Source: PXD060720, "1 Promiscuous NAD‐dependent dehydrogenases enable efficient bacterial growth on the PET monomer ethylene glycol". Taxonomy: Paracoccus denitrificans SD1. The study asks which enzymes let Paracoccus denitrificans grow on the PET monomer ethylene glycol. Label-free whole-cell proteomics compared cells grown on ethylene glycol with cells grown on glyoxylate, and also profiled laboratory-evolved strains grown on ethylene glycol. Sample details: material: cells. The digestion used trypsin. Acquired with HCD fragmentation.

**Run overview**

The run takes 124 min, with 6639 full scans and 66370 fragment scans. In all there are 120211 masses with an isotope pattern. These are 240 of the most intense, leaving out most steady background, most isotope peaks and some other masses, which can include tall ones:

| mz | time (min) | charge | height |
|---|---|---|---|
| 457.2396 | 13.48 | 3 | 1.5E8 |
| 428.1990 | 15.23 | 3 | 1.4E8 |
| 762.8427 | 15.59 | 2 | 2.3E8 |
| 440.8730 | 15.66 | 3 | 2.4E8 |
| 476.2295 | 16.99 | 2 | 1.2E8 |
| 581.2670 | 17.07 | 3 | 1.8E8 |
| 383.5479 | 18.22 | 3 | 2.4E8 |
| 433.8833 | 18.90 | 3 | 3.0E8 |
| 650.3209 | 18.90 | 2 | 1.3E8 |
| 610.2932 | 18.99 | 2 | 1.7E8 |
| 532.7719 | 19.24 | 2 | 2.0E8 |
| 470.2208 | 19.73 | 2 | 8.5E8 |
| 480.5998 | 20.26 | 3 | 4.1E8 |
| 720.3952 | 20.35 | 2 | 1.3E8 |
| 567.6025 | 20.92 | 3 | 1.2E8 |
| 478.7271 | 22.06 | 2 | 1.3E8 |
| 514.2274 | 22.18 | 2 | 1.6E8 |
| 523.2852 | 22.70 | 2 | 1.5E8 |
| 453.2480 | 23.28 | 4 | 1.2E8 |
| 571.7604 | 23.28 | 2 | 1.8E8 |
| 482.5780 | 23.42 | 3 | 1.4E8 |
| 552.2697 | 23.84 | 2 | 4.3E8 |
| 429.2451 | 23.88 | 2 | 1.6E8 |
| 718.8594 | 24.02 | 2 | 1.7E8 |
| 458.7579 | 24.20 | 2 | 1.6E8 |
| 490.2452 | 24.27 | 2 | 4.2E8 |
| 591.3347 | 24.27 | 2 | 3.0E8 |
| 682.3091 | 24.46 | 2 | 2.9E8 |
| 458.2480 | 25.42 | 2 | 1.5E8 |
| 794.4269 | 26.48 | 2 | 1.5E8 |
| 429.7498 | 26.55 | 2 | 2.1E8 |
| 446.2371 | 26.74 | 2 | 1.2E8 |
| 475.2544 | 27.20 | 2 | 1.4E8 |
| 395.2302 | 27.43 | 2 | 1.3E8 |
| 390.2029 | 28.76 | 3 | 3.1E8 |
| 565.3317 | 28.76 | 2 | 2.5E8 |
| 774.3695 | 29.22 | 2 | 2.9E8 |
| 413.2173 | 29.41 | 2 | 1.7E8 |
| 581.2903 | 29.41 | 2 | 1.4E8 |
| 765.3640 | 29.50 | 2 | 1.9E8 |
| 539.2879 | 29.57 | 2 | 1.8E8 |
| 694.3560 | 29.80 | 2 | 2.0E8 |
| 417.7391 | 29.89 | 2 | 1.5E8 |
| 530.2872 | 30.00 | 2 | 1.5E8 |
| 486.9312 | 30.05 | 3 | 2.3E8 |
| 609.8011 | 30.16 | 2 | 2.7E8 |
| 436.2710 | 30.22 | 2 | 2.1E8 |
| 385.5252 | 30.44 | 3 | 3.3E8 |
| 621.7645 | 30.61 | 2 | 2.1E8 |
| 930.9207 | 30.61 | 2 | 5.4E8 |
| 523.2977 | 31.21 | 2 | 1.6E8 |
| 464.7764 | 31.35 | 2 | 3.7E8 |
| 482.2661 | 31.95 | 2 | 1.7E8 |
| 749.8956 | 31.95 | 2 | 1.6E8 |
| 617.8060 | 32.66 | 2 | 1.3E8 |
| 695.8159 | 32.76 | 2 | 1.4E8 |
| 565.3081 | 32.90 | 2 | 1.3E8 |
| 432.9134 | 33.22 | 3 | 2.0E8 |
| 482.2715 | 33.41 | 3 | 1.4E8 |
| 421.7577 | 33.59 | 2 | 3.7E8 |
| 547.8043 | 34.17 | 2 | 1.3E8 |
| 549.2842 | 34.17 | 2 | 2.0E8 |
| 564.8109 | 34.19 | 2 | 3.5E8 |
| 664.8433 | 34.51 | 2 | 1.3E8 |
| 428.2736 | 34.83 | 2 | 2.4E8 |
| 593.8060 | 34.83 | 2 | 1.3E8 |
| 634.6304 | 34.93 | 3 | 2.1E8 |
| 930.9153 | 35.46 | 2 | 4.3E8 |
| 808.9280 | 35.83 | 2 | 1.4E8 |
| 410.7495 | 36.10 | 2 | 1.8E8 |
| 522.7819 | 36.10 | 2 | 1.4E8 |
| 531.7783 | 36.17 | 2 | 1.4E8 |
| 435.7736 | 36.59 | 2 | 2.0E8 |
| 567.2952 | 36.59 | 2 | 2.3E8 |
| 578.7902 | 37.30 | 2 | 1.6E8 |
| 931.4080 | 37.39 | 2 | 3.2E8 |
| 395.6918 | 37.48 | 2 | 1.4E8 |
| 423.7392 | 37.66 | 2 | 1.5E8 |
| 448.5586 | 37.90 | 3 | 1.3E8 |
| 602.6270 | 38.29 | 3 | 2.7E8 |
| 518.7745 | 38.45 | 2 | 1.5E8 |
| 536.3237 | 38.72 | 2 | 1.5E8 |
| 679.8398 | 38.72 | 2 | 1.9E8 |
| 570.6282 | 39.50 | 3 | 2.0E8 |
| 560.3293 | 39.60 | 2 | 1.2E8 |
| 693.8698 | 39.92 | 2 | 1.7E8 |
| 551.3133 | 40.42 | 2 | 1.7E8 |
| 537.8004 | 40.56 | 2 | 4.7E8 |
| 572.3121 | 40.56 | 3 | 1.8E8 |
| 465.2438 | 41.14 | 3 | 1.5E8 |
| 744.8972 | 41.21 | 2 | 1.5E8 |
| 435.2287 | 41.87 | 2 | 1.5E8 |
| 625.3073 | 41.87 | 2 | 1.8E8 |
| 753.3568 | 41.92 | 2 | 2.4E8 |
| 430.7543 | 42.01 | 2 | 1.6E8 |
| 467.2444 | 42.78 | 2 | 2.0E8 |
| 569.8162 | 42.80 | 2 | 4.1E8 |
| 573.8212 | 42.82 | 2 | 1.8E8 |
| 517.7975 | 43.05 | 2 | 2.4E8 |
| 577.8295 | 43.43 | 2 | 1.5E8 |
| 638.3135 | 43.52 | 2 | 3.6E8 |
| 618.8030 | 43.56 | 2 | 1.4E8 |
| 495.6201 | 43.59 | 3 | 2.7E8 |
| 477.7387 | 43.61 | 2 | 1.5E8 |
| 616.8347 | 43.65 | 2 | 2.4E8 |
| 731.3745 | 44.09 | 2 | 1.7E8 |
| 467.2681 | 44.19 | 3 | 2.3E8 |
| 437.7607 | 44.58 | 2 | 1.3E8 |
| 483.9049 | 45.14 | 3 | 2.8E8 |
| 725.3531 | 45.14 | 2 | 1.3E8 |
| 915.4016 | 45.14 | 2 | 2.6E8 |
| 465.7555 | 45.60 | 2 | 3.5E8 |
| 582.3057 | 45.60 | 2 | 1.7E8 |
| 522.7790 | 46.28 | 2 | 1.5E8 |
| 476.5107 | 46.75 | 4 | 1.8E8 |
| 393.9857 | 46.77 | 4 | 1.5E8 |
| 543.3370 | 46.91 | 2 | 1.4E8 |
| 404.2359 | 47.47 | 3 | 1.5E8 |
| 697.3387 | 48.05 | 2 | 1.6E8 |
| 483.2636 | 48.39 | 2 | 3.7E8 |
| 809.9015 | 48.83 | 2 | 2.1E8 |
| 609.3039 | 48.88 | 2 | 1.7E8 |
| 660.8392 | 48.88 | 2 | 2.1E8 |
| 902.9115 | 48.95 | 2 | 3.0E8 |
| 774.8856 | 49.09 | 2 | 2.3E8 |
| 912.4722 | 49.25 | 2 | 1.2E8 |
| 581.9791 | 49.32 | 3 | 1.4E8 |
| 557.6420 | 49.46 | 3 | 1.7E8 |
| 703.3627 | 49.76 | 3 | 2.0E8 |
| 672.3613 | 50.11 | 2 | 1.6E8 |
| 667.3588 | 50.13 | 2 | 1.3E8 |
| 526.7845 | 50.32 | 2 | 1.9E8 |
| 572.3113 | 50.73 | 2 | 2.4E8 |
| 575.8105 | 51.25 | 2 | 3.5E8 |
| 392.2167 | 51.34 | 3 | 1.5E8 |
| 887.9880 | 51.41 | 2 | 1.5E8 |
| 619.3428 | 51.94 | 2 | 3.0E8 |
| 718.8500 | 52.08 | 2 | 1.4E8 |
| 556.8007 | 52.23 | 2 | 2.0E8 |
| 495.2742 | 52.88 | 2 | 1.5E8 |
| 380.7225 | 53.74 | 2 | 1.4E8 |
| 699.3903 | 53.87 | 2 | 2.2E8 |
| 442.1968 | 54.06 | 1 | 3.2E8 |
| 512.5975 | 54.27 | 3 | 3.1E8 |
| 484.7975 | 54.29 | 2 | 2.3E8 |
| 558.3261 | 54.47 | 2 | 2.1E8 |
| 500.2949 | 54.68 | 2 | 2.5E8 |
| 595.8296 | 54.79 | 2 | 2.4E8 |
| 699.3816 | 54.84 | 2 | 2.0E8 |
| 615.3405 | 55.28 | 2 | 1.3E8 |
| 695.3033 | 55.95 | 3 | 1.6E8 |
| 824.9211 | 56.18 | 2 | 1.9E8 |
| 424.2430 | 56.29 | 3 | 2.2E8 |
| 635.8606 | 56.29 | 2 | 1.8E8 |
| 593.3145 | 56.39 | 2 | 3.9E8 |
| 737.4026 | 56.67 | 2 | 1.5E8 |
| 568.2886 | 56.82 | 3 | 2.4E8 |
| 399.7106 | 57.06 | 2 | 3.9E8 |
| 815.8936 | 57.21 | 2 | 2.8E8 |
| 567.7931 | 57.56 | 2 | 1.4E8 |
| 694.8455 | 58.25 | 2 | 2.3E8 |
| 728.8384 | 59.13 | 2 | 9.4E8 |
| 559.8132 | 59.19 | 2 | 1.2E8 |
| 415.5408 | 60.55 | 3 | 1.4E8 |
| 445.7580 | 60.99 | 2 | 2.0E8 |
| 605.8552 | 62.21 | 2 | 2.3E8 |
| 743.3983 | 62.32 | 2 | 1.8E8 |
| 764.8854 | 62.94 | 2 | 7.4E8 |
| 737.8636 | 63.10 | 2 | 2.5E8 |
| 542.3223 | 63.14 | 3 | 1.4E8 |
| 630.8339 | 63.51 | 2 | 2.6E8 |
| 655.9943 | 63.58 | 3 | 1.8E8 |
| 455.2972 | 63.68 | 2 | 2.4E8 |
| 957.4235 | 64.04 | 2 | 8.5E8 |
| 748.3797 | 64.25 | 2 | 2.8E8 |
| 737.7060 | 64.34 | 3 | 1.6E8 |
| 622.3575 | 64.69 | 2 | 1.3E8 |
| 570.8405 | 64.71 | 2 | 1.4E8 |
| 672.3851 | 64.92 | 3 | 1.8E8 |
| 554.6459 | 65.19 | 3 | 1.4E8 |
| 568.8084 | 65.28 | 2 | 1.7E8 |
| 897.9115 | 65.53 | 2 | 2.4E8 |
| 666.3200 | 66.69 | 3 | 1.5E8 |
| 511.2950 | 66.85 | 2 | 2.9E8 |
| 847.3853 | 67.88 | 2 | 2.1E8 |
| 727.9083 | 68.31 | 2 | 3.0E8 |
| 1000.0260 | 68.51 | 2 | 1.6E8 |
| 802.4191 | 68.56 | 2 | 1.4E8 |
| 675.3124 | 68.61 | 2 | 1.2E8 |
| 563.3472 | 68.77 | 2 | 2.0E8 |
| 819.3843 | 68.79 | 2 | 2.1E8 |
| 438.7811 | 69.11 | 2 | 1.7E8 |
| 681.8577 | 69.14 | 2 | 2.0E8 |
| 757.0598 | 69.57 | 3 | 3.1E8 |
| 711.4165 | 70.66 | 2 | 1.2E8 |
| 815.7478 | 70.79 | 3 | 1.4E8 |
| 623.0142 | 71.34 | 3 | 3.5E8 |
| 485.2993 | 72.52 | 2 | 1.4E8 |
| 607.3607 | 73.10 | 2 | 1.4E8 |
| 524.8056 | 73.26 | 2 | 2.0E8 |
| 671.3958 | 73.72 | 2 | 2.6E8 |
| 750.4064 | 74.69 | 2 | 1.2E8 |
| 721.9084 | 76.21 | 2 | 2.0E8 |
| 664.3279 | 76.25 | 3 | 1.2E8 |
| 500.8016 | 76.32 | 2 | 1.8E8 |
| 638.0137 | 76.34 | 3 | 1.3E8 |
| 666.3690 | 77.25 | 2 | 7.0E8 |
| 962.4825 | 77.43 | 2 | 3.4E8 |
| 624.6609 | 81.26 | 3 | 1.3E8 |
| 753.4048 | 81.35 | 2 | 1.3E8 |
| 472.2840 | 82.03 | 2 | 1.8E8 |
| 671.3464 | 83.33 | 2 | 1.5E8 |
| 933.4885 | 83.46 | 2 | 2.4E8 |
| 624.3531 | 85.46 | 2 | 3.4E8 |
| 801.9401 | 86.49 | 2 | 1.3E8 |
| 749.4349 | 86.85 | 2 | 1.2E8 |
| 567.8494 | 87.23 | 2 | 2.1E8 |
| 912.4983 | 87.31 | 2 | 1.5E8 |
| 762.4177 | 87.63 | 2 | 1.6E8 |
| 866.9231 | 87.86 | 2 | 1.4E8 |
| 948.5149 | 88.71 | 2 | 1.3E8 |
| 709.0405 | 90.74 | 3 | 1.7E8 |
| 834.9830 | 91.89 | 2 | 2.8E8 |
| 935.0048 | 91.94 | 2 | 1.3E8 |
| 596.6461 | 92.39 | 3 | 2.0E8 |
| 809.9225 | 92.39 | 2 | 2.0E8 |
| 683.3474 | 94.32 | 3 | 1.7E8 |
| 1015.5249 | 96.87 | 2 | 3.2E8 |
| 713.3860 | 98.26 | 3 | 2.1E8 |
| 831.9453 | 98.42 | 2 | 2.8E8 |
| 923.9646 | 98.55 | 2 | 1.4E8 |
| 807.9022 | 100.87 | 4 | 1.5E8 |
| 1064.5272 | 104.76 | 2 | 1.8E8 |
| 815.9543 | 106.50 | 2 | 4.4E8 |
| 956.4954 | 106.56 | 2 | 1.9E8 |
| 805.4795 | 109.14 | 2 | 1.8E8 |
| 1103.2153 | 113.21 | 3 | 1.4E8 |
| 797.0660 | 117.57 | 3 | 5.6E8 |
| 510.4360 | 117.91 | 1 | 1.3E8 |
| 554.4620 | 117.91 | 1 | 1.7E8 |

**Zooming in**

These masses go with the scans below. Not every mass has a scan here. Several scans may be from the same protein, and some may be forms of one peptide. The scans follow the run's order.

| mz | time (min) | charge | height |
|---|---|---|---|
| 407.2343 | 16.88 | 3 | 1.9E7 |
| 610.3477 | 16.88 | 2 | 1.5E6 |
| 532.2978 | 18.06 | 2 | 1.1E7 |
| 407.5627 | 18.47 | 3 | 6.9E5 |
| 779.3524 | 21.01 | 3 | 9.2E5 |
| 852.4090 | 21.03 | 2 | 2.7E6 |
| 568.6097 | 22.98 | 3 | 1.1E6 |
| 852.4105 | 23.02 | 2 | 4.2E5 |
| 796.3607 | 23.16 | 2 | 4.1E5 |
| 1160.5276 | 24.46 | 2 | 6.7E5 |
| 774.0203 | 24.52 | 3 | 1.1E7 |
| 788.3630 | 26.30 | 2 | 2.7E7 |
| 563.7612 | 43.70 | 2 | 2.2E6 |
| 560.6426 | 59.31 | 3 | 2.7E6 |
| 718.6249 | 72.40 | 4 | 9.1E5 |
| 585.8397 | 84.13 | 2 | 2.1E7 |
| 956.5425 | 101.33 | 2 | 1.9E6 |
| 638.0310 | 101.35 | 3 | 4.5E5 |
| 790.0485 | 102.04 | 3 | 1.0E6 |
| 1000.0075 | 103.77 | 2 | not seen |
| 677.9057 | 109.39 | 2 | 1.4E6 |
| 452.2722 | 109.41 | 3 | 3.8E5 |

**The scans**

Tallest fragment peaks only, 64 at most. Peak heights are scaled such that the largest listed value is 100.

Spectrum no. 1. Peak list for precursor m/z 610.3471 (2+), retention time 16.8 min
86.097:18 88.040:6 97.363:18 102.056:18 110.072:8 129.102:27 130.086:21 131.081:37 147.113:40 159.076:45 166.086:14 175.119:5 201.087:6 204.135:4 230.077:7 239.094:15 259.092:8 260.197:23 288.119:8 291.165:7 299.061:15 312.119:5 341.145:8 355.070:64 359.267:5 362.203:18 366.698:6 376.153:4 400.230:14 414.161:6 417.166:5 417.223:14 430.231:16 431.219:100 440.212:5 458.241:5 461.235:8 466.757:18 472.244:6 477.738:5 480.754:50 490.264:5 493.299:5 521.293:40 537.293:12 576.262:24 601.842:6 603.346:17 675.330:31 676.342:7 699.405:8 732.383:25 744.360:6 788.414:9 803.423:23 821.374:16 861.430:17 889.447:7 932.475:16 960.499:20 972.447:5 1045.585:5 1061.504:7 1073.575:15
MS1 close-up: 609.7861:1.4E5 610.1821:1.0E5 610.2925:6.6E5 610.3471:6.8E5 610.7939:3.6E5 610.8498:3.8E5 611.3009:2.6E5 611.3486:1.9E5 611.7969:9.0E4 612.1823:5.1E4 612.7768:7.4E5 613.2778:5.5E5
Peaks accounted for: 147.113: y(1), 260.197: y(2), 359.267: y(3), 699.405: y(6), 521.293: b(4), 732.383: b(6), 366.698: b(6)++, 861.430: b(7), 431.219: b(7)++, 960.499: b(8), 480.754: b(8)++, 1073.575: b(9), 537.293: b(9)++, 129.102: y(1)-H2O, 130.086: y(1)-NH3, 466.757: y(8)-H2O++, 1045.585: y(9)-H2O, 472.244: b(8)-NH3++, 493.299: a(4), 601.842: precursor-NH3++, 341.145: int PNE, 440.212: int PNEV, 86.097: imm. L/I, 102.056: imm. E, 110.072: imm. H
Proposed peptide: RLNHPNEVLK, 99%
Likely co-fragmented peptide: SAEEAELQASGK, charge 2, m/z 610.29; its peaks: 159.076: b(2), 204.135: y(2), 288.119: b(3), 291.165: y(3), 362.203: y(4), 490.264: y(5), 603.346: y(6), 803.423: y(8), 1061.504: y(10)

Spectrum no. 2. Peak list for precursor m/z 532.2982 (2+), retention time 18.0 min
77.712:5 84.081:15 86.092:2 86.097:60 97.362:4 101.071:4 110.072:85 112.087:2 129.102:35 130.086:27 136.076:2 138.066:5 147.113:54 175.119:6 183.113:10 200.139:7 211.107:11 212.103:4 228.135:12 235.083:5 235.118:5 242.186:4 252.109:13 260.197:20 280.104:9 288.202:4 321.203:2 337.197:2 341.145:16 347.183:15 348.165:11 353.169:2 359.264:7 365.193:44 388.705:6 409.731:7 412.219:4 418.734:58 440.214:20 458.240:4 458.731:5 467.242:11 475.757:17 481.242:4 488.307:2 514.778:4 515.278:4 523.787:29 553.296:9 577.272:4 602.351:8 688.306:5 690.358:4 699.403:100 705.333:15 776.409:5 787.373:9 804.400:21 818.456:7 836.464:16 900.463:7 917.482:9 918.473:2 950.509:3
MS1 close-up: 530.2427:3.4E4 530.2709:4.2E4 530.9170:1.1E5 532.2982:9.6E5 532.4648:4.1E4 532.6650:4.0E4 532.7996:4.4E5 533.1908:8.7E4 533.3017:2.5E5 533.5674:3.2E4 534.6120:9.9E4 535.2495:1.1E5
Compared with scan 1, this peptide measures about 156.10 Da lighter. The peaks in common include scan 1's y(1), y(2), y(3) and y(6). Moved by the same mass, divided by the ion's charge: scan 1's b(4) to 365.193 (b(3) here), b(7) to 705.333 (b(6) here), b(7)++ to 353.169 (b(6)++ here), b(8) to 804.400 (b(7) here), b(9) to 917.482 (b(8) here).
Peaks accounted for: 147.113: y(1), 260.197: y(2), 359.264: y(3), 488.307: y(4), 602.351: y(5), 699.403: y(6), 836.464: y(7), 418.734: y(7)++, 950.509: y(8), 475.757: y(8)++, 228.135: b(2), 365.193: b(3), 705.333: b(6), 353.169: b(6)++, 804.400: b(7), 917.482: b(8), 129.102: y(1)-H2O, 130.086: y(1)-NH3, 242.186: y(2)-H2O, 818.456: y(7)-H2O, 409.731: y(7)-H2O++, 467.242: y(8)-NH3++, 211.107: b(2)-NH3, 347.183: b(3)-H2O, 348.165: b(3)-NH3, 688.306: b(6)-NH3, 787.373: b(7)-NH3, 900.463: b(8)-NH3, 200.139: a(2), 337.197: a(3), 776.409: a(7), 523.787: precursor-NH3++, 212.103: int PN, 235.118: int HP, 252.109: int NH, 341.145: int PNE, 440.214: int PNEV, 553.296: int PNEVL, 84.081: imm. K-NH3, 86.097: imm. L/I, 110.072: imm. H
Proposed peptide: LNHPNEVLK, 99%

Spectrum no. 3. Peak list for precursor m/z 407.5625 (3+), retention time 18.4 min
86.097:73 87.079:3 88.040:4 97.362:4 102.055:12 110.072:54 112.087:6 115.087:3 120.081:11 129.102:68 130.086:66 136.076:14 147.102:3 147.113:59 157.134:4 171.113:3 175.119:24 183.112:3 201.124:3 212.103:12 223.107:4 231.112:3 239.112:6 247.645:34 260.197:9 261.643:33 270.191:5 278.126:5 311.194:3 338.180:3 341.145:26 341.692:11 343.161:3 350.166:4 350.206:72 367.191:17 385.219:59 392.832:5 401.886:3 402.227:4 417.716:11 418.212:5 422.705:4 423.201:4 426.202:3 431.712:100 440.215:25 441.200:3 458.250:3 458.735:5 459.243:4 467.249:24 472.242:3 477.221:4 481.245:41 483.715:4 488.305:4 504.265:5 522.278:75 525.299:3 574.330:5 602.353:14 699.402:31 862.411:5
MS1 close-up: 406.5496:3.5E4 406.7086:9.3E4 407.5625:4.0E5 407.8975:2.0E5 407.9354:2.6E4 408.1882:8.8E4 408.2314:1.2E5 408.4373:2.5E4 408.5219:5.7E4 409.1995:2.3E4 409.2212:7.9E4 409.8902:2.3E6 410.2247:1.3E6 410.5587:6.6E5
Against scan 1, the neutral mass is about 0.99 Da heavier. Recurring here: scan 1's y(1), y(2) and y(6). Moved by the same mass, divided by the ion's charge: that scan's b(4) to 522.278, b(6)++ to 367.191, b(7) to 862.411, b(7)++ to 431.712, b(8)++ to 481.245.
Peaks accounted for: 147.113: y(1), 260.197: y(2), 488.305: y(4), 602.353: y(5), 699.402: y(6), 350.206: y(6)++, 270.191: b(2), 385.219: b(3), 522.278: b(4), 261.643: b(4)++, 367.191: b(6)++, 862.411: b(7), 431.712: b(7)++, 481.245: b(8)++, 129.102: y(1)-H2O, 130.086: y(1)-NH3, 341.692: y(6)-NH3++, 504.265: b(4)-H2O, 422.705: b(7)-H2O++, 423.201: b(7)-NH3++, 472.242: b(8)-H2O++, 401.886: precursor-NH3+++, 212.103: int PN, 341.145: int PNE, 343.161: int NEV, 440.215: int PNEV, 86.097: imm. L/I, 102.055: imm. E, 110.072: imm. H, 112.087: imm. R-NH3
Proposed peptide: RLN(deam)HPNEVLK, 99%

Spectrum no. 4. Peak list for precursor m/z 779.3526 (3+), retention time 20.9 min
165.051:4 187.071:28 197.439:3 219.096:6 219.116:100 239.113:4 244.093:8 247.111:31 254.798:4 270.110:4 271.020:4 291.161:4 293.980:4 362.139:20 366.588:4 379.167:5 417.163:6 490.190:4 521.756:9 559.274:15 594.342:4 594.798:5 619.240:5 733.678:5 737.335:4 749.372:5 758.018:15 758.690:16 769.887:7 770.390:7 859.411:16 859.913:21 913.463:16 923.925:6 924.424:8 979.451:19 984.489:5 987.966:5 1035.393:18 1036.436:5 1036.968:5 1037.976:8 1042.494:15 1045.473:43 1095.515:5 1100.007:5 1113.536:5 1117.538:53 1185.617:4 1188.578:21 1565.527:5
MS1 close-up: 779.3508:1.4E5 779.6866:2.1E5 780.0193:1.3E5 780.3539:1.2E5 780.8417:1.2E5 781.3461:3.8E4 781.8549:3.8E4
Peaks accounted for: 1117.538: y(10), 559.274: y(10)++, 1188.578: y(11), 594.798: y(11)++, 859.411: y(16)++, 923.925: y(17)++, 987.966: y(18)++, 1045.473: y(19)++, 247.111: b(2), 362.139: b(3), 490.190: b(4), 619.240: b(5), 1035.393: b(9), 187.071: y(2)-H2O, 979.451: y(18)-NH3++, 1036.968: y(19)-NH3++, 219.116: a(2), 758.018: precursor-CH4SO+++, 244.093: int DQ, 417.163: int ETGE, 859.913: y(16)++ 13C, 924.424: y(17)++ 13C
Proposed peptide: M(ox)VDQETGEEIAPEKKEETAEG, 90%

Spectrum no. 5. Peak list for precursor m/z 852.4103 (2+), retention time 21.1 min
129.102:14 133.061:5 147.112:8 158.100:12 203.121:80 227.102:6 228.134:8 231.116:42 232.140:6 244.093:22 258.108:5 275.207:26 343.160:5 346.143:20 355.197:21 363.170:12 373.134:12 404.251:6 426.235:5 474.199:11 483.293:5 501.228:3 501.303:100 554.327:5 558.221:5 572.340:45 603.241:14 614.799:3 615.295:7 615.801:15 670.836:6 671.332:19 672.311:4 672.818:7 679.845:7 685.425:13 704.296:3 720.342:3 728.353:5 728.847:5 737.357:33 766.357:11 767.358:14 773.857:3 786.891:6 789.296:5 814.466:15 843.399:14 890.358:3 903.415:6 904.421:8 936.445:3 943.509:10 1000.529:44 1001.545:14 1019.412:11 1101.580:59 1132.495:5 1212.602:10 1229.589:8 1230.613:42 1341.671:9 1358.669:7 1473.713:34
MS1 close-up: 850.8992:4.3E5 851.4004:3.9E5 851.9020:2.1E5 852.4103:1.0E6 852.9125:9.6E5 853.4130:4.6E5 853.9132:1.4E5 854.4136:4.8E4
Peaks accounted for: 147.112: y(1), 275.207: y(2), 404.251: y(3), 501.303: y(4), 572.340: y(5), 685.425: y(6), 814.466: y(7), 943.509: y(8), 1000.529: y(9), 1101.580: y(10), 1230.613: y(11), 1358.669: y(12), 679.845: y(12)++, 1473.713: y(13), 737.357: y(13)++, 786.891: y(14)++, 231.116: b(2), 346.143: b(3), 474.199: b(4), 603.241: b(5), 704.296: b(6), 890.358: b(8), 1132.495: b(10), 129.102: y(1)-H2O, 483.293: y(4)-H2O, 554.327: y(5)-H2O, 1212.602: y(11)-H2O, 670.836: y(12)-H2O++, 671.332: y(12)-NH3++, 728.353: y(13)-H2O++, 728.847: y(13)-NH3++, 203.121: a(2), 843.399: precursor-H2O++, 227.102: int PE, 244.093: int DQ, 258.108: int QE, 343.160: int VDQ, 355.197: int PEK, 373.134: int DQE, 426.235: int APEK
Proposed peptide: MVDQETGEEIAPEKK, 99%

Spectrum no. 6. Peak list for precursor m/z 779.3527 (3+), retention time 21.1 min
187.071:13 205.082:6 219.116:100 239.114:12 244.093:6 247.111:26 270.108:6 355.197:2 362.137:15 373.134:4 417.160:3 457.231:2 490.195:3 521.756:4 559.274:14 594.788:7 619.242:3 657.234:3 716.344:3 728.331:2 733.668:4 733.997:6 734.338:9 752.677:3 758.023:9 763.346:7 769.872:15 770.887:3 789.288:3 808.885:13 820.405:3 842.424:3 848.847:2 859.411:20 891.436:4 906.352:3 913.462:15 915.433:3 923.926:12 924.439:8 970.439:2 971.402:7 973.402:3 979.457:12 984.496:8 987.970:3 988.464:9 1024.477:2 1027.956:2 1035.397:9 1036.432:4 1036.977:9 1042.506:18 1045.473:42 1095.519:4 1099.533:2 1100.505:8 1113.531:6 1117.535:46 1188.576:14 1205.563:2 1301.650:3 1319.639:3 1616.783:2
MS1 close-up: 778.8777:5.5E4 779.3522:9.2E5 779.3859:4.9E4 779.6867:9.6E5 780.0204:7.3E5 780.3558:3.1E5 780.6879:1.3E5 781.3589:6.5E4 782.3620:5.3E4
The same precursor as scan 4 and at about the same time. The peaks in common include scan 4's y(10), y(10)++, y(11), y(11)++, y(16)++, y(17)++, y(18)++ and y(19)++.
Peaks accounted for: 205.082: y(2), 763.346: y(7), 891.436: y(8), 1117.535: y(10), 559.274: y(10)++, 1188.576: y(11), 594.788: y(11)++, 1301.650: y(12), 1616.783: y(15), 808.885: y(15)++, 859.411: y(16)++, 923.926: y(17)++, 987.970: y(18)++, 1045.473: y(19)++, 247.111: b(2), 362.137: b(3), 490.195: b(4), 619.242: b(5), 906.352: b(8), 1035.397: b(9), 187.071: y(2)-H2O, 1099.533: y(10)-H2O, 1100.505: y(10)-NH3, 979.457: y(18)-NH3++, 1036.977: y(19)-NH3++, 219.116: a(2), 758.023: precursor-CH4SO+++, 244.093: int DQ, 355.197: int PEK, 373.134: int DQE, 417.160: int ETGE
Proposed peptide: M(ox)VDQETGEEIAPEKKEETAEG, 99%

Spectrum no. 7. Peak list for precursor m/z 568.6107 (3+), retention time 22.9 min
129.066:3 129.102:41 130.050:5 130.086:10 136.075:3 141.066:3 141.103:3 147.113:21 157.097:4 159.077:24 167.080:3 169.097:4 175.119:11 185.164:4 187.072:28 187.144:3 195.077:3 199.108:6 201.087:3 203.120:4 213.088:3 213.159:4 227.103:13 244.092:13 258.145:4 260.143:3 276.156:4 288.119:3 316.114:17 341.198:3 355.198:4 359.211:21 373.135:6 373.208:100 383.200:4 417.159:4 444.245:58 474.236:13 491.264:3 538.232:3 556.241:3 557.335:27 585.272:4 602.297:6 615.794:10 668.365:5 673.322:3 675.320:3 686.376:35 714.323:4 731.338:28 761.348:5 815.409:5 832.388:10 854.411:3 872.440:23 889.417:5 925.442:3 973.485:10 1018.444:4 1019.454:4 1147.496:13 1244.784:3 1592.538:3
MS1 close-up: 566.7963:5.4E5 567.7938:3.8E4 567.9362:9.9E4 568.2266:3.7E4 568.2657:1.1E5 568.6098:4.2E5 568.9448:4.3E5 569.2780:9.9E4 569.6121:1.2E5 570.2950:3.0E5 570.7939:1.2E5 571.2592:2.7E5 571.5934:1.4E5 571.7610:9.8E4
Peaks accounted for: 147.113: y(1), 276.156: y(2), 373.208: y(3), 444.245: y(4), 557.335: y(5), 686.376: y(6), 815.409: y(7), 872.440: y(8), 973.485: y(9), 615.794: y(11)++, 673.322: y(12)++, 260.143: b(2), 359.211: b(3), 474.236: b(4), 602.297: b(5), 731.338: b(6), 832.388: b(7), 889.417: b(8), 1018.444: b(9), 1147.496: b(10), 129.102: y(1)-H2O, 130.086: y(1)-NH3, 258.145: y(2)-H2O, 355.198: y(3)-H2O, 668.365: y(6)-H2O, 341.198: b(3)-H2O, 585.272: b(5)-NH3, 714.323: b(6)-NH3, 141.066: int TG-H2O, 141.103: int AP-CO, 159.077: int TG, 169.097: int AP, 187.072: int GE, 199.108: int PE-CO, 227.103: int PE, 244.092: int DQ, 288.119: int ETG, 316.114: int GEE, 373.135: int DQE, 417.159: int ETGE, 1019.454: b(9) 13C
Proposed peptide: KMVDQETGEEIAPEK, 99%

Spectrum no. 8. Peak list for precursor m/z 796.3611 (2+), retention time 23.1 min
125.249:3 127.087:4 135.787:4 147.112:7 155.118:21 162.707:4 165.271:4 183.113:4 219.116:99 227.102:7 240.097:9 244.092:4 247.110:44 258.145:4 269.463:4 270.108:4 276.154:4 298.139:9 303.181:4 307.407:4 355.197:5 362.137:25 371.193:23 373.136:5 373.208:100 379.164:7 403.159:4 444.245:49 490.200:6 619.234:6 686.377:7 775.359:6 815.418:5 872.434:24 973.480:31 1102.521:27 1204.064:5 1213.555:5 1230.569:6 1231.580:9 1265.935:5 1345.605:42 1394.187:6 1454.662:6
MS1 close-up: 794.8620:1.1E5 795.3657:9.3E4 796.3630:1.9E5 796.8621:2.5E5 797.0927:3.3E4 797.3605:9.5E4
Compared with scan 4, the neutral mass is about 744.33 Da lighter. Recurring here: scan 4's b(2), b(3), b(4) and b(5). Moved by the same mass: scan 4's y(10) to 373.208 (y(3) here), y(11) to 444.245 (y(4) here).
Peaks accounted for: 147.112: y(1), 276.154: y(2), 373.208: y(3), 444.245: y(4), 686.377: y(6), 815.418: y(7), 872.434: y(8), 973.480: y(9), 1102.521: y(10), 1230.569: y(11), 1345.605: y(12), 247.110: b(2), 362.137: b(3), 490.200: b(4), 619.234: b(5), 258.145: y(2)-H2O, 355.197: y(3)-H2O, 1213.555: y(11)-NH3, 183.113: b(2)-CH4SO, 298.139: b(3)-CH4SO, 219.116: a(2), 227.102: int PE, 244.092: int DQ, 373.136: int DQE
Proposed peptide: M(ox)VDQETGEEIAPEK, 99%

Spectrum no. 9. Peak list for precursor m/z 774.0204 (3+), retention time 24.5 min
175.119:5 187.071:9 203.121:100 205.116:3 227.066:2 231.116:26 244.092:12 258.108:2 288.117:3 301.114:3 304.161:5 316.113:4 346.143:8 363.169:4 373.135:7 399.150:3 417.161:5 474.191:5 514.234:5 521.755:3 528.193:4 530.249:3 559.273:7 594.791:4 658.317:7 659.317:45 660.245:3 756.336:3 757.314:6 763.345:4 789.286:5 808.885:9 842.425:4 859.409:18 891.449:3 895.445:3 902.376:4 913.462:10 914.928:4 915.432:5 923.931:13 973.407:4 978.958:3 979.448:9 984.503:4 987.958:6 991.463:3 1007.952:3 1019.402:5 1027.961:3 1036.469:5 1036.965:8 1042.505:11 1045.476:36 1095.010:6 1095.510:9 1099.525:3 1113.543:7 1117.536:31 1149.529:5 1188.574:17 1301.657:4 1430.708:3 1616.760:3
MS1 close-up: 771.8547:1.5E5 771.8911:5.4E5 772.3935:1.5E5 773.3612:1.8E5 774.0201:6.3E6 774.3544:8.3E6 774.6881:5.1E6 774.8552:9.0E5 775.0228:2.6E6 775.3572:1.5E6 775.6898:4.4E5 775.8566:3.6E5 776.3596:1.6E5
Relative to scan 4, this peptide measures about 16.00 Da lighter. The peaks in common include that scan's y(10), y(10)++, y(11), y(11)++, y(16)++, y(17)++, y(18)++ and y(19)++. Shifted by that mass: that scan's b(2) to 231.116, b(3) to 346.143, b(9) to 1019.402.
Peaks accounted for: 763.345: y(7), 891.449: y(8), 1117.536: y(10), 559.273: y(10)++, 1188.574: y(11), 594.791: y(11)++, 1301.657: y(12), 1430.708: y(13), 1616.760: y(15), 808.885: y(15)++, 859.409: y(16)++, 923.931: y(17)++, 987.958: y(18)++, 1045.476: y(19)++, 1095.010: y(20)++, 231.116: b(2), 346.143: b(3), 1019.402: b(9), 187.071: y(2)-H2O, 258.108: y(3)-H2O, 1099.525: y(10)-H2O, 914.928: y(17)-H2O++, 978.958: y(18)-H2O++, 979.448: y(18)-NH3++, 1036.469: y(19)-H2O++, 1036.965: y(19)-NH3++, 203.121: a(2), 244.092: int DQ, 288.117: int ETG, 316.113: int GEE, 373.135: int DQE, 417.161: int ETGE, 915.432: y(17)-H2O++ 13C, 1095.510: y(20)++ 13C
Proposed peptide: MVDQETGEEIAPEKKEETAEG, 99%

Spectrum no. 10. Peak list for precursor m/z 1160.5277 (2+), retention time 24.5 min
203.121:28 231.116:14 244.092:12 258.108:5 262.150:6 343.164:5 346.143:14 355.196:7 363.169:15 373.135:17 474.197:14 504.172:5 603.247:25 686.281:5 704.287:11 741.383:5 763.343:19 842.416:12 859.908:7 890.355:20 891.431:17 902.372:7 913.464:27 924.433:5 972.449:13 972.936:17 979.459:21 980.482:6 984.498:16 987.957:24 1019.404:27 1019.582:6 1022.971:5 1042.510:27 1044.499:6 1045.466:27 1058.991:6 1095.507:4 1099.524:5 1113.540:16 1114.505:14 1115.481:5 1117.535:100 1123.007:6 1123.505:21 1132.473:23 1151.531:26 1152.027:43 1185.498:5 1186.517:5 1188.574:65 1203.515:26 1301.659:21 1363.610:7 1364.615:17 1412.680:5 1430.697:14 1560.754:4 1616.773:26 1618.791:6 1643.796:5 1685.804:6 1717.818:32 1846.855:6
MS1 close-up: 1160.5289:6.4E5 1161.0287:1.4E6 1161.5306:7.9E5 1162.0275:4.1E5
The same neutral mass as scan 9, at another charge and at about the same time. Recurring here: that scan's y(8), y(10), y(11), y(12), y(13), y(15), y(18)++ and y(19)++.
Peaks accounted for: 763.343: y(7), 891.431: y(8), 1117.535: y(10), 1188.574: y(11), 1301.659: y(12), 1430.697: y(13), 1616.773: y(15), 1717.818: y(16), 1846.855: y(17), 987.957: y(18)++, 1045.466: y(19)++, 231.116: b(2), 346.143: b(3), 474.197: b(4), 603.247: b(5), 704.287: b(6), 890.355: b(8), 1019.404: b(9), 1132.473: b(10), 1203.515: b(11), 1685.804: b(15), 972.449: b(17)++, 1022.971: b(18)++, 1123.007: b(20)++, 258.108: y(3)-H2O, 1099.524: y(10)-H2O, 1412.680: y(13)-H2O, 979.459: y(18)-NH3++, 686.281: b(6)-H2O, 1185.498: b(11)-H2O, 1114.505: b(20)-NH3++, 203.121: a(2), 1151.531: precursor-H2O++, 1152.027: precursor-NH3++, 244.092: int DQ, 343.164: int VDQ, 355.196: int PEK, 373.135: int DQE
Proposed peptide: MVDQETGEEIAPEKKEETAEG, 99%

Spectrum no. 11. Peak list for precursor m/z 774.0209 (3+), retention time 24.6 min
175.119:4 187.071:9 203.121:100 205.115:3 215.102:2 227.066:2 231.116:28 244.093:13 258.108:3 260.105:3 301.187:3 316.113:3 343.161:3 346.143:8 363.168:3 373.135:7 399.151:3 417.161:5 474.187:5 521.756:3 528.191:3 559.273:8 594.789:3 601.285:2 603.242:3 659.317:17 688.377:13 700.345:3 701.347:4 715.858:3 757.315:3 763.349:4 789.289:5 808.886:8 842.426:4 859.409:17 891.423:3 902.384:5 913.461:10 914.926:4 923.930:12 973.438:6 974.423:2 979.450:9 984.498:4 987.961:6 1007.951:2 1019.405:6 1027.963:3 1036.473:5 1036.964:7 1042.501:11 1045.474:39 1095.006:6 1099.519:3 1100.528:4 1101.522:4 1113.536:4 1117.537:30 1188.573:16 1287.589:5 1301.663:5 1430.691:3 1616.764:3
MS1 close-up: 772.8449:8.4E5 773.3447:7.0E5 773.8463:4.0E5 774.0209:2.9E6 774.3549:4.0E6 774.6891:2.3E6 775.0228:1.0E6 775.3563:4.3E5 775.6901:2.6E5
The same neutral mass as scan 10, at another charge and at about the same time. Recurring here: scan 10's y(7), y(10), y(11), y(12), y(13), y(15), y(18)++ and y(19)++.
Peaks accounted for: 763.349: y(7), 1117.537: y(10), 559.273: y(10)++, 1188.573: y(11), 594.789: y(11)++, 1301.663: y(12), 1430.691: y(13), 715.858: y(13)++, 1616.764: y(15), 808.886: y(15)++, 859.409: y(16)++, 923.930: y(17)++, 987.961: y(18)++, 1045.474: y(19)++, 1095.006: y(20)++, 231.116: b(2), 346.143: b(3), 603.242: b(5), 1019.405: b(9), 187.071: y(2)-H2O, 258.108: y(3)-H2O, 1099.519: y(10)-H2O, 914.926: y(17)-H2O++, 979.450: y(18)-NH3++, 1036.473: y(19)-H2O++, 1036.964: y(19)-NH3++, 203.121: a(2), 215.102: int VD, 244.093: int DQ, 316.113: int GEE, 343.161: int VDQ, 373.135: int DQE, 417.161: int ETGE, 1100.528: y(10)-H2O 13C, 1101.522: y(10)-H2O 13C2
Proposed peptide: MVDQETGEEIAPEKKEETAEG, 99%

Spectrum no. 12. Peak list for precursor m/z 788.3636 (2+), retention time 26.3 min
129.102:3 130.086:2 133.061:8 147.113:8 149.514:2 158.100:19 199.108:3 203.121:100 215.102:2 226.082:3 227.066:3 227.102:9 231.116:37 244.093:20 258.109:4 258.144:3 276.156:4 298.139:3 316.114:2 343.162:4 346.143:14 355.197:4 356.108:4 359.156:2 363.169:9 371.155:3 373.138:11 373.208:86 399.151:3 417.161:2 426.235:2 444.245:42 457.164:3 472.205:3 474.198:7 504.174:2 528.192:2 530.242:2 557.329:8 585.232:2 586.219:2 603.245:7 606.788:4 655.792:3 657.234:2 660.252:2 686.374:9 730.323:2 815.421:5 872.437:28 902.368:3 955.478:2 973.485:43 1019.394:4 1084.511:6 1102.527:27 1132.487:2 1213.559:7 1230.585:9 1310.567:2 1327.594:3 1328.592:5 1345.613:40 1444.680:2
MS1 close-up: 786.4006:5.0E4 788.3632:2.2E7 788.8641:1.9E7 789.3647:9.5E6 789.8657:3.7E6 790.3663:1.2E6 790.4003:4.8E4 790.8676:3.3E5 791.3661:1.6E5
Compared with scan 8, this peptide measures about 15.99 Da lighter. Shared peaks include scan 8's y(4), y(6), y(7), y(8), y(9), y(10), y(11) and y(12). Shifted by that mass: that scan's b(2) to 231.116, b(3) to 346.143, b(4) to 474.198, b(5) to 603.245.
Peaks accounted for: 147.113: y(1), 276.156: y(2), 373.208: y(3), 444.245: y(4), 557.329: y(5), 686.374: y(6), 815.421: y(7), 872.437: y(8), 973.485: y(9), 1102.527: y(10), 1230.585: y(11), 1345.613: y(12), 1444.680: y(13), 231.116: b(2), 346.143: b(3), 474.198: b(4), 603.245: b(5), 1019.394: b(9), 1132.487: b(10), 129.102: y(1)-H2O, 130.086: y(1)-NH3, 258.144: y(2)-H2O, 355.197: y(3)-H2O, 426.235: y(4)-H2O, 955.478: y(9)-H2O, 1084.511: y(10)-H2O, 1213.559: y(11)-NH3, 606.788: y(11)-H2O++, 1327.594: y(12)-H2O, 1328.592: y(12)-NH3, 585.232: b(5)-H2O, 586.219: b(5)-NH3, 203.121: a(2), 199.108: int PE-CO, 215.102: int VD, 227.102: int PE, 244.093: int DQ, 258.109: int QE, 298.139: int APE, 316.114: int GEE, 343.162: int VDQ, 359.156: int QET, 373.138: int DQE, 417.161: int ETGE, 472.205: int VDQE
Proposed peptide: MVDQETGEEIAPEK, 99%

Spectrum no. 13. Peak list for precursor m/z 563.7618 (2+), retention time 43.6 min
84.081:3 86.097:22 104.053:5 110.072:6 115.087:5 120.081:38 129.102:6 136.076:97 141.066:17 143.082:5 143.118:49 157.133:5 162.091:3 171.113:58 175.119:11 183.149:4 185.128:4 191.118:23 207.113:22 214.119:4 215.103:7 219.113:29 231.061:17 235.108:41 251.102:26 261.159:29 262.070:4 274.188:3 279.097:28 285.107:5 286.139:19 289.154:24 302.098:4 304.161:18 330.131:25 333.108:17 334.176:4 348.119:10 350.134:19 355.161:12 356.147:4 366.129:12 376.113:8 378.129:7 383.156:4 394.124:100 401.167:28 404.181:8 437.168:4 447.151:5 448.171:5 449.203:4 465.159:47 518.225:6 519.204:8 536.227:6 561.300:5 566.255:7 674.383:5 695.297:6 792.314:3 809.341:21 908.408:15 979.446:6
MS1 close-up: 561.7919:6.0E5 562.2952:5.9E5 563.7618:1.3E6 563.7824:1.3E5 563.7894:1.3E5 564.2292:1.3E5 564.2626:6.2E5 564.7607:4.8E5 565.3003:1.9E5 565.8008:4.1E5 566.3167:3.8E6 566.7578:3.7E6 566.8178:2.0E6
Peaks accounted for: 175.119: y(1), 304.161: y(2), 566.255: y(4), 695.297: y(5), 809.341: y(6), 908.408: y(7), 979.446: y(8), 219.113: b(2), 792.314: y(6)-NH3, 191.118: a(2), 120.081: imm. F
Proposed peptide: FAVNEFDER, 99%

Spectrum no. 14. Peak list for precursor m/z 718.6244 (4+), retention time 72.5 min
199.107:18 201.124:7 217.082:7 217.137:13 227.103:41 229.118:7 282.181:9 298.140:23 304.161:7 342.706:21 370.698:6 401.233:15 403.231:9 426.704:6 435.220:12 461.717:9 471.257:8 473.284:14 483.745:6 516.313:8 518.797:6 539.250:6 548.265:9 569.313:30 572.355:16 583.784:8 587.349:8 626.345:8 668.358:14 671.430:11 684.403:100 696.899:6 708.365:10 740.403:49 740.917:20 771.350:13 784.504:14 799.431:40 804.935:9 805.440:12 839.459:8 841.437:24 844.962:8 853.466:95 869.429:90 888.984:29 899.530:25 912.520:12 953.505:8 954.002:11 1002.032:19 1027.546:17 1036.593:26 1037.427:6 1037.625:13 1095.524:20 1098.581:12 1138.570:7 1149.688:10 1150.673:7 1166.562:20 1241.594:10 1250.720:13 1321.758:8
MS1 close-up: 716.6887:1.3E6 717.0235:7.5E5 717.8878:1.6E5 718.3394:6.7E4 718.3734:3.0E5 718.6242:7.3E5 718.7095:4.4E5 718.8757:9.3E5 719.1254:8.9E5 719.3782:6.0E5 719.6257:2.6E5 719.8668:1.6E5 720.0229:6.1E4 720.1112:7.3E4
Peaks accounted for: 473.284: y(4), 572.355: y(5), 784.504: y(7), 899.530: y(8), 1036.593: y(9), 518.797: y(9)++, 1250.720: y(11), 1321.758: y(12), 696.899: y(13)++, 804.935: y(15)++, 853.466: y(16)++, 888.984: y(17)++, 953.505: y(18)++, 1002.032: y(19)++, 668.358: y(19)+++, 401.233: b(3), 626.345: b(6), 370.698: b(7)++, 869.429: b(8), 435.220: b(8)++, 483.745: b(9)++, 1095.524: b(10), 548.265: b(10)++, 1166.562: b(11), 583.784: b(11)++, 844.962: y(16)-NH3++, 426.704: b(8)-NH3++, 217.137: a(2), 841.437: a(8), 1138.570: a(11), 199.107: int EP-CO, 201.124: int DL-CO, 217.082: int ES, 227.103: int EP, 229.118: int DL, 298.140: int PEA, 805.440: y(15)++ 13C, 954.002: y(18)++ 13C
Proposed peptide: MIRPAGNEPEAPESAATLHDLVVGQLR, 99%

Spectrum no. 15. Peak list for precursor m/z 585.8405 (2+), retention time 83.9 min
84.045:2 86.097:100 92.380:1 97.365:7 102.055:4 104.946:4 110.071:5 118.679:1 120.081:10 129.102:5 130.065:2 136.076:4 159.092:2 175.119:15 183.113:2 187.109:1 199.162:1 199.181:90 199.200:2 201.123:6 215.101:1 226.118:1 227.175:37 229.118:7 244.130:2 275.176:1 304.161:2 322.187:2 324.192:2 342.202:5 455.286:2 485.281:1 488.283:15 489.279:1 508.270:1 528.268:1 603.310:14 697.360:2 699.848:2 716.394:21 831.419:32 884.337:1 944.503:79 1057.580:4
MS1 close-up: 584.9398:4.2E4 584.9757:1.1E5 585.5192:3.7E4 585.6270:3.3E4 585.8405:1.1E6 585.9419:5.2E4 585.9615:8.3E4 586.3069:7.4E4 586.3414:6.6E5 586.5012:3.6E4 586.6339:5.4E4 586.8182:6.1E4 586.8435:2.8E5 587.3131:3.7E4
Peaks accounted for: 175.119: y(1), 304.161: y(2), 488.283: y(4), 603.310: y(5), 716.394: y(6), 455.286: b(4), 342.202: b(6)++, 84.045: imm. E-H2O, 86.097: imm. L/I, 102.055: imm. E
Proposed peptide: ARARLDLAER, 70%

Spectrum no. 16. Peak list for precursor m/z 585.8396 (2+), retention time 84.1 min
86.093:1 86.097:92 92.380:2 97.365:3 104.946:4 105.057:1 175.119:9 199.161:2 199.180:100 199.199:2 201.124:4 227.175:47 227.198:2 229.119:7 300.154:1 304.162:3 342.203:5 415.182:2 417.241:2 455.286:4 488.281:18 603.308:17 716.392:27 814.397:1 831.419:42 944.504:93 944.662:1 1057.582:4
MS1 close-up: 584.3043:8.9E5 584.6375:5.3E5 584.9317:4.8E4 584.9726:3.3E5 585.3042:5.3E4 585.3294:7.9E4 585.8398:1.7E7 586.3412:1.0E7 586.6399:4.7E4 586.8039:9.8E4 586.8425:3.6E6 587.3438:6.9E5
Peaks accounted for: 175.119: y(1), 304.162: y(2), 488.281: y(4), 603.308: y(5), 716.392: y(6), 455.286: b(4), 342.203: b(6)++, 300.154: int DLA, 86.097: imm. L/I
Proposed peptide: ARARLDLAER, 90%

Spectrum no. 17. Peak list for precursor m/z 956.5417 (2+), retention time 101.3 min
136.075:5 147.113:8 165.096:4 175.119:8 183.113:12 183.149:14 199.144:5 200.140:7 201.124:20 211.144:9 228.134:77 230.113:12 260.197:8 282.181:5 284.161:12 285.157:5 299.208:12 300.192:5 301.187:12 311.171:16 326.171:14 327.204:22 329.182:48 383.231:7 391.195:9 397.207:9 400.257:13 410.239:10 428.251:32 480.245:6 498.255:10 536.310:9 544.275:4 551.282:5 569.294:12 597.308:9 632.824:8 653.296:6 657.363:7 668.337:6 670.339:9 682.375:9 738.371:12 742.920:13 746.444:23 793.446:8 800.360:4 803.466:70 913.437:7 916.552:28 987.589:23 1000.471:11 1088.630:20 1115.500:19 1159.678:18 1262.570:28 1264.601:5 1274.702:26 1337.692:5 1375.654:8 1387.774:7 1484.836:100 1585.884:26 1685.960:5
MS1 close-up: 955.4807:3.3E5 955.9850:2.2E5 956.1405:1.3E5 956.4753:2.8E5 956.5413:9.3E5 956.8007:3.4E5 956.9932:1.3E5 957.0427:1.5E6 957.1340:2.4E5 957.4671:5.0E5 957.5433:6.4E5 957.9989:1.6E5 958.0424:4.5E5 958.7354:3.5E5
Peaks accounted for: 147.113: y(1), 260.197: y(2), 536.310: y(4), 746.444: y(6), 803.466: y(7), 916.552: y(8), 987.589: y(9), 1088.630: y(10), 1159.678: y(11), 1274.702: y(12), 1387.774: y(13), 1484.836: y(14), 742.920: y(14)++, 1585.884: y(15), 793.446: y(15)++, 228.134: b(3), 327.204: b(4), 428.251: b(5), 410.239: b(5)-H2O, 200.140: a(3), 299.208: a(4), 400.257: a(5), 183.113: int VT-H2O, 183.149: int PI-CO, 199.144: int VV, 201.124: int VT, 211.144: int PI, 282.181: int VVT-H2O, 300.192: int VVT, 326.171: int PID, 397.207: int PIDA, 498.255: int PIDAT, 569.294: int PIDATA
Proposed peptide: GAVVTPIDATAIGPIFELK, 99%

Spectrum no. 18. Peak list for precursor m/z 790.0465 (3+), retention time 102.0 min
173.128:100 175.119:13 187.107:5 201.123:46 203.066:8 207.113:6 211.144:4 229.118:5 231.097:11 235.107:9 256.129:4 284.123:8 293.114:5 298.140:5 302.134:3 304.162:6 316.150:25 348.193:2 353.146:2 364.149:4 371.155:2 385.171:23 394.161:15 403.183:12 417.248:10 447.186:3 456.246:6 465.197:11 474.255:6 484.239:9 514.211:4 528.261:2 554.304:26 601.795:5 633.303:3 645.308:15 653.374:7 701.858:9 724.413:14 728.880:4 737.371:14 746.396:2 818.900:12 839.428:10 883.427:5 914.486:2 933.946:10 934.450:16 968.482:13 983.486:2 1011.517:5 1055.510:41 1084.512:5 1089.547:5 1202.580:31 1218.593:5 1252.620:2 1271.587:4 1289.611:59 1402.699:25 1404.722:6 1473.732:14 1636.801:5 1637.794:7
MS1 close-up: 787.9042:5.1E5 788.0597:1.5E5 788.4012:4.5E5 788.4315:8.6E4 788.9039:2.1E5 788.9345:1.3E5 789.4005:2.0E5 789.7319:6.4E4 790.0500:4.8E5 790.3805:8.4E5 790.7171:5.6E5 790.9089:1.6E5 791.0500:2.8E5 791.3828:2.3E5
Peaks accounted for: none made
Proposed peptide: no confident match

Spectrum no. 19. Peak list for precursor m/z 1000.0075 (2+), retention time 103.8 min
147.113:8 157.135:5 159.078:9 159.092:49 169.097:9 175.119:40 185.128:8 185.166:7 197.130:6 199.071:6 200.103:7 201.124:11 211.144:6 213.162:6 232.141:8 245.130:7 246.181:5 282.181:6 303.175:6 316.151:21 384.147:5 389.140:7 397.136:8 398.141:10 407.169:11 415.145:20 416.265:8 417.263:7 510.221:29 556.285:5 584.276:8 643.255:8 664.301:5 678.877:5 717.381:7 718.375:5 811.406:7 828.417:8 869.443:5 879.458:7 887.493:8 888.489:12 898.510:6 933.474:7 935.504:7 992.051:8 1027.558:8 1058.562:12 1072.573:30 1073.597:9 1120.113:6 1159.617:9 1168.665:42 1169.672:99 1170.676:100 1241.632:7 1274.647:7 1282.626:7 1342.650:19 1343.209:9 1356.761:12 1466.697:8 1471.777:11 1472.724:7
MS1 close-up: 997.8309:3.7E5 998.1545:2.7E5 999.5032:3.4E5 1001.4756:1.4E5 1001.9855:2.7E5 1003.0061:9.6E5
Peaks accounted for: none made
Proposed peptide: unassigned

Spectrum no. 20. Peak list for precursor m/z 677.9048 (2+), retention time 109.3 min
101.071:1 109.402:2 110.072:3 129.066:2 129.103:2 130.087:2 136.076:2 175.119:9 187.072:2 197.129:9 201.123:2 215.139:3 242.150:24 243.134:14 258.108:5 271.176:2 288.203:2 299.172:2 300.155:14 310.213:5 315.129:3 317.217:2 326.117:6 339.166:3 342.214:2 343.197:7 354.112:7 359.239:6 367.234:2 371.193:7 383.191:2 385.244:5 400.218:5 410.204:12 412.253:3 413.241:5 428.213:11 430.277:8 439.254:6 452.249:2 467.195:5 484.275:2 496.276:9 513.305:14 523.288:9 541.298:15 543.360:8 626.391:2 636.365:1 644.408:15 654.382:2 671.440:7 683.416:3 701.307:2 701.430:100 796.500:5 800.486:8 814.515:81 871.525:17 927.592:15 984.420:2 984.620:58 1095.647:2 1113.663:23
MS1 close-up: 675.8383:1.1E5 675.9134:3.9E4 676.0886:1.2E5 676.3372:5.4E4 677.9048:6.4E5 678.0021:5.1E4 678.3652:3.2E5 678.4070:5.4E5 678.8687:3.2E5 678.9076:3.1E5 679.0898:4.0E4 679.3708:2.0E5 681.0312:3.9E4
Peaks accounted for: 175.119: y(1), 288.203: y(2), 359.239: y(3), 430.277: y(4), 543.360: y(5), 644.408: y(6), 701.430: y(7), 814.515: y(8), 927.592: y(9), 984.620: y(10), 1113.663: y(11), 129.066: b(2), 242.150: b(3), 371.193: b(4), 428.213: b(5), 541.298: b(6), 654.382: b(7), 271.176: y(2)-NH3, 342.214: y(3)-NH3, 683.416: y(7)-H2O, 796.500: y(8)-H2O, 1095.647: y(11)-H2O, 410.204: b(5)-H2O, 523.288: b(6)-H2O, 636.365: b(7)-H2O, 101.071: a(2), 343.197: a(4), 400.218: a(5), 513.305: a(6), 626.391: a(7), 187.072: int EG, 197.129: int TL-H2O, 215.139: int TL, 243.134: int LE, 300.155: int LEG, 385.244: int LIGT, 413.241: int LEGL
Proposed peptide: GALEGLIGTLAALR, 99%

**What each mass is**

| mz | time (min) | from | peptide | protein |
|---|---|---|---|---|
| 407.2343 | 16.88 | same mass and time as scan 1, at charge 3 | RLNHPNEVLK | pnp |
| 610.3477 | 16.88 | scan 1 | RLNHPNEVLK | pnp |
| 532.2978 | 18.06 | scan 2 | LNHPNEVLK | pnp |
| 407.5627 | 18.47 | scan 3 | RLN(deam)HPNEVLK | pnp |
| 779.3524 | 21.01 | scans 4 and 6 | M(ox)VDQETGEEIAPEKKEETAEG | pnp |
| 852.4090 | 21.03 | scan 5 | MVDQETGEEIAPEKK | pnp |
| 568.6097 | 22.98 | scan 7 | KMVDQETGEEIAPEK | pnp |
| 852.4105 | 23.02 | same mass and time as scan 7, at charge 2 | KMVDQETGEEIAPEK | pnp |
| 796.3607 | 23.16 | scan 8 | M(ox)VDQETGEEIAPEK | pnp |
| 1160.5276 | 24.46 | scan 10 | MVDQETGEEIAPEKKEETAEG | pnp |
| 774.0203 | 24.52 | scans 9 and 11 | MVDQETGEEIAPEKKEETAEG | pnp |
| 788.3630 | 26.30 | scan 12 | MVDQETGEEIAPEK | pnp |
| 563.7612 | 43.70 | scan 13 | FAVNEFDER | Transcriptional regulator, GntR family (A1BAY6) |
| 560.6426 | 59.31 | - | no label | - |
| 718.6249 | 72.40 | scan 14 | MIRPAGNEPEAPESAATLHDLVVGQLR | Transcriptional regulator, GntR family (A1BAY6) |
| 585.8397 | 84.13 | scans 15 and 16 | ARARLDLAER | Transcriptional regulator, GntR family (A1BAY6) |
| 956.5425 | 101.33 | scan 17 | GAVVTPIDATAIGPIFELK | Transcriptional regulator, GntR family (A1BAY6) |
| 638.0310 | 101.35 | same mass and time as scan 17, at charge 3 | GAVVTPIDATAIGPIFELK | Transcriptional regulator, GntR family (A1BAY6) |
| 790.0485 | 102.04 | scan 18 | no label | - |
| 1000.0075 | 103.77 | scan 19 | no label | - |
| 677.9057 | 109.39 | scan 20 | GALEGLIGTLAALR | Transcriptional regulator, GntR family (A1BAY6) |
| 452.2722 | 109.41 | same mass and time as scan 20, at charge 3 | GALEGLIGTLAALR | Transcriptional regulator, GntR family (A1BAY6) |

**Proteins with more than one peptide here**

- Scans 1, 2, 3, 4, 5, 6, 7, 8, 9, 10, 11 and 12: 6 peptides of Polyribonucleotide nucleotidyltransferase (pnp, A1B5P9). These scans cover residues 662-671 and 694-715 of its 715 residues.
- Scans 13, 14, 16, 17 and 20: 5 peptides of Transcriptional regulator, GntR family (Pden_4617, A1BAY6). These scans cover residues 1-27, 77-109, 173-181 and 198-207 of its 239 residues. Scan 15 may belong here too.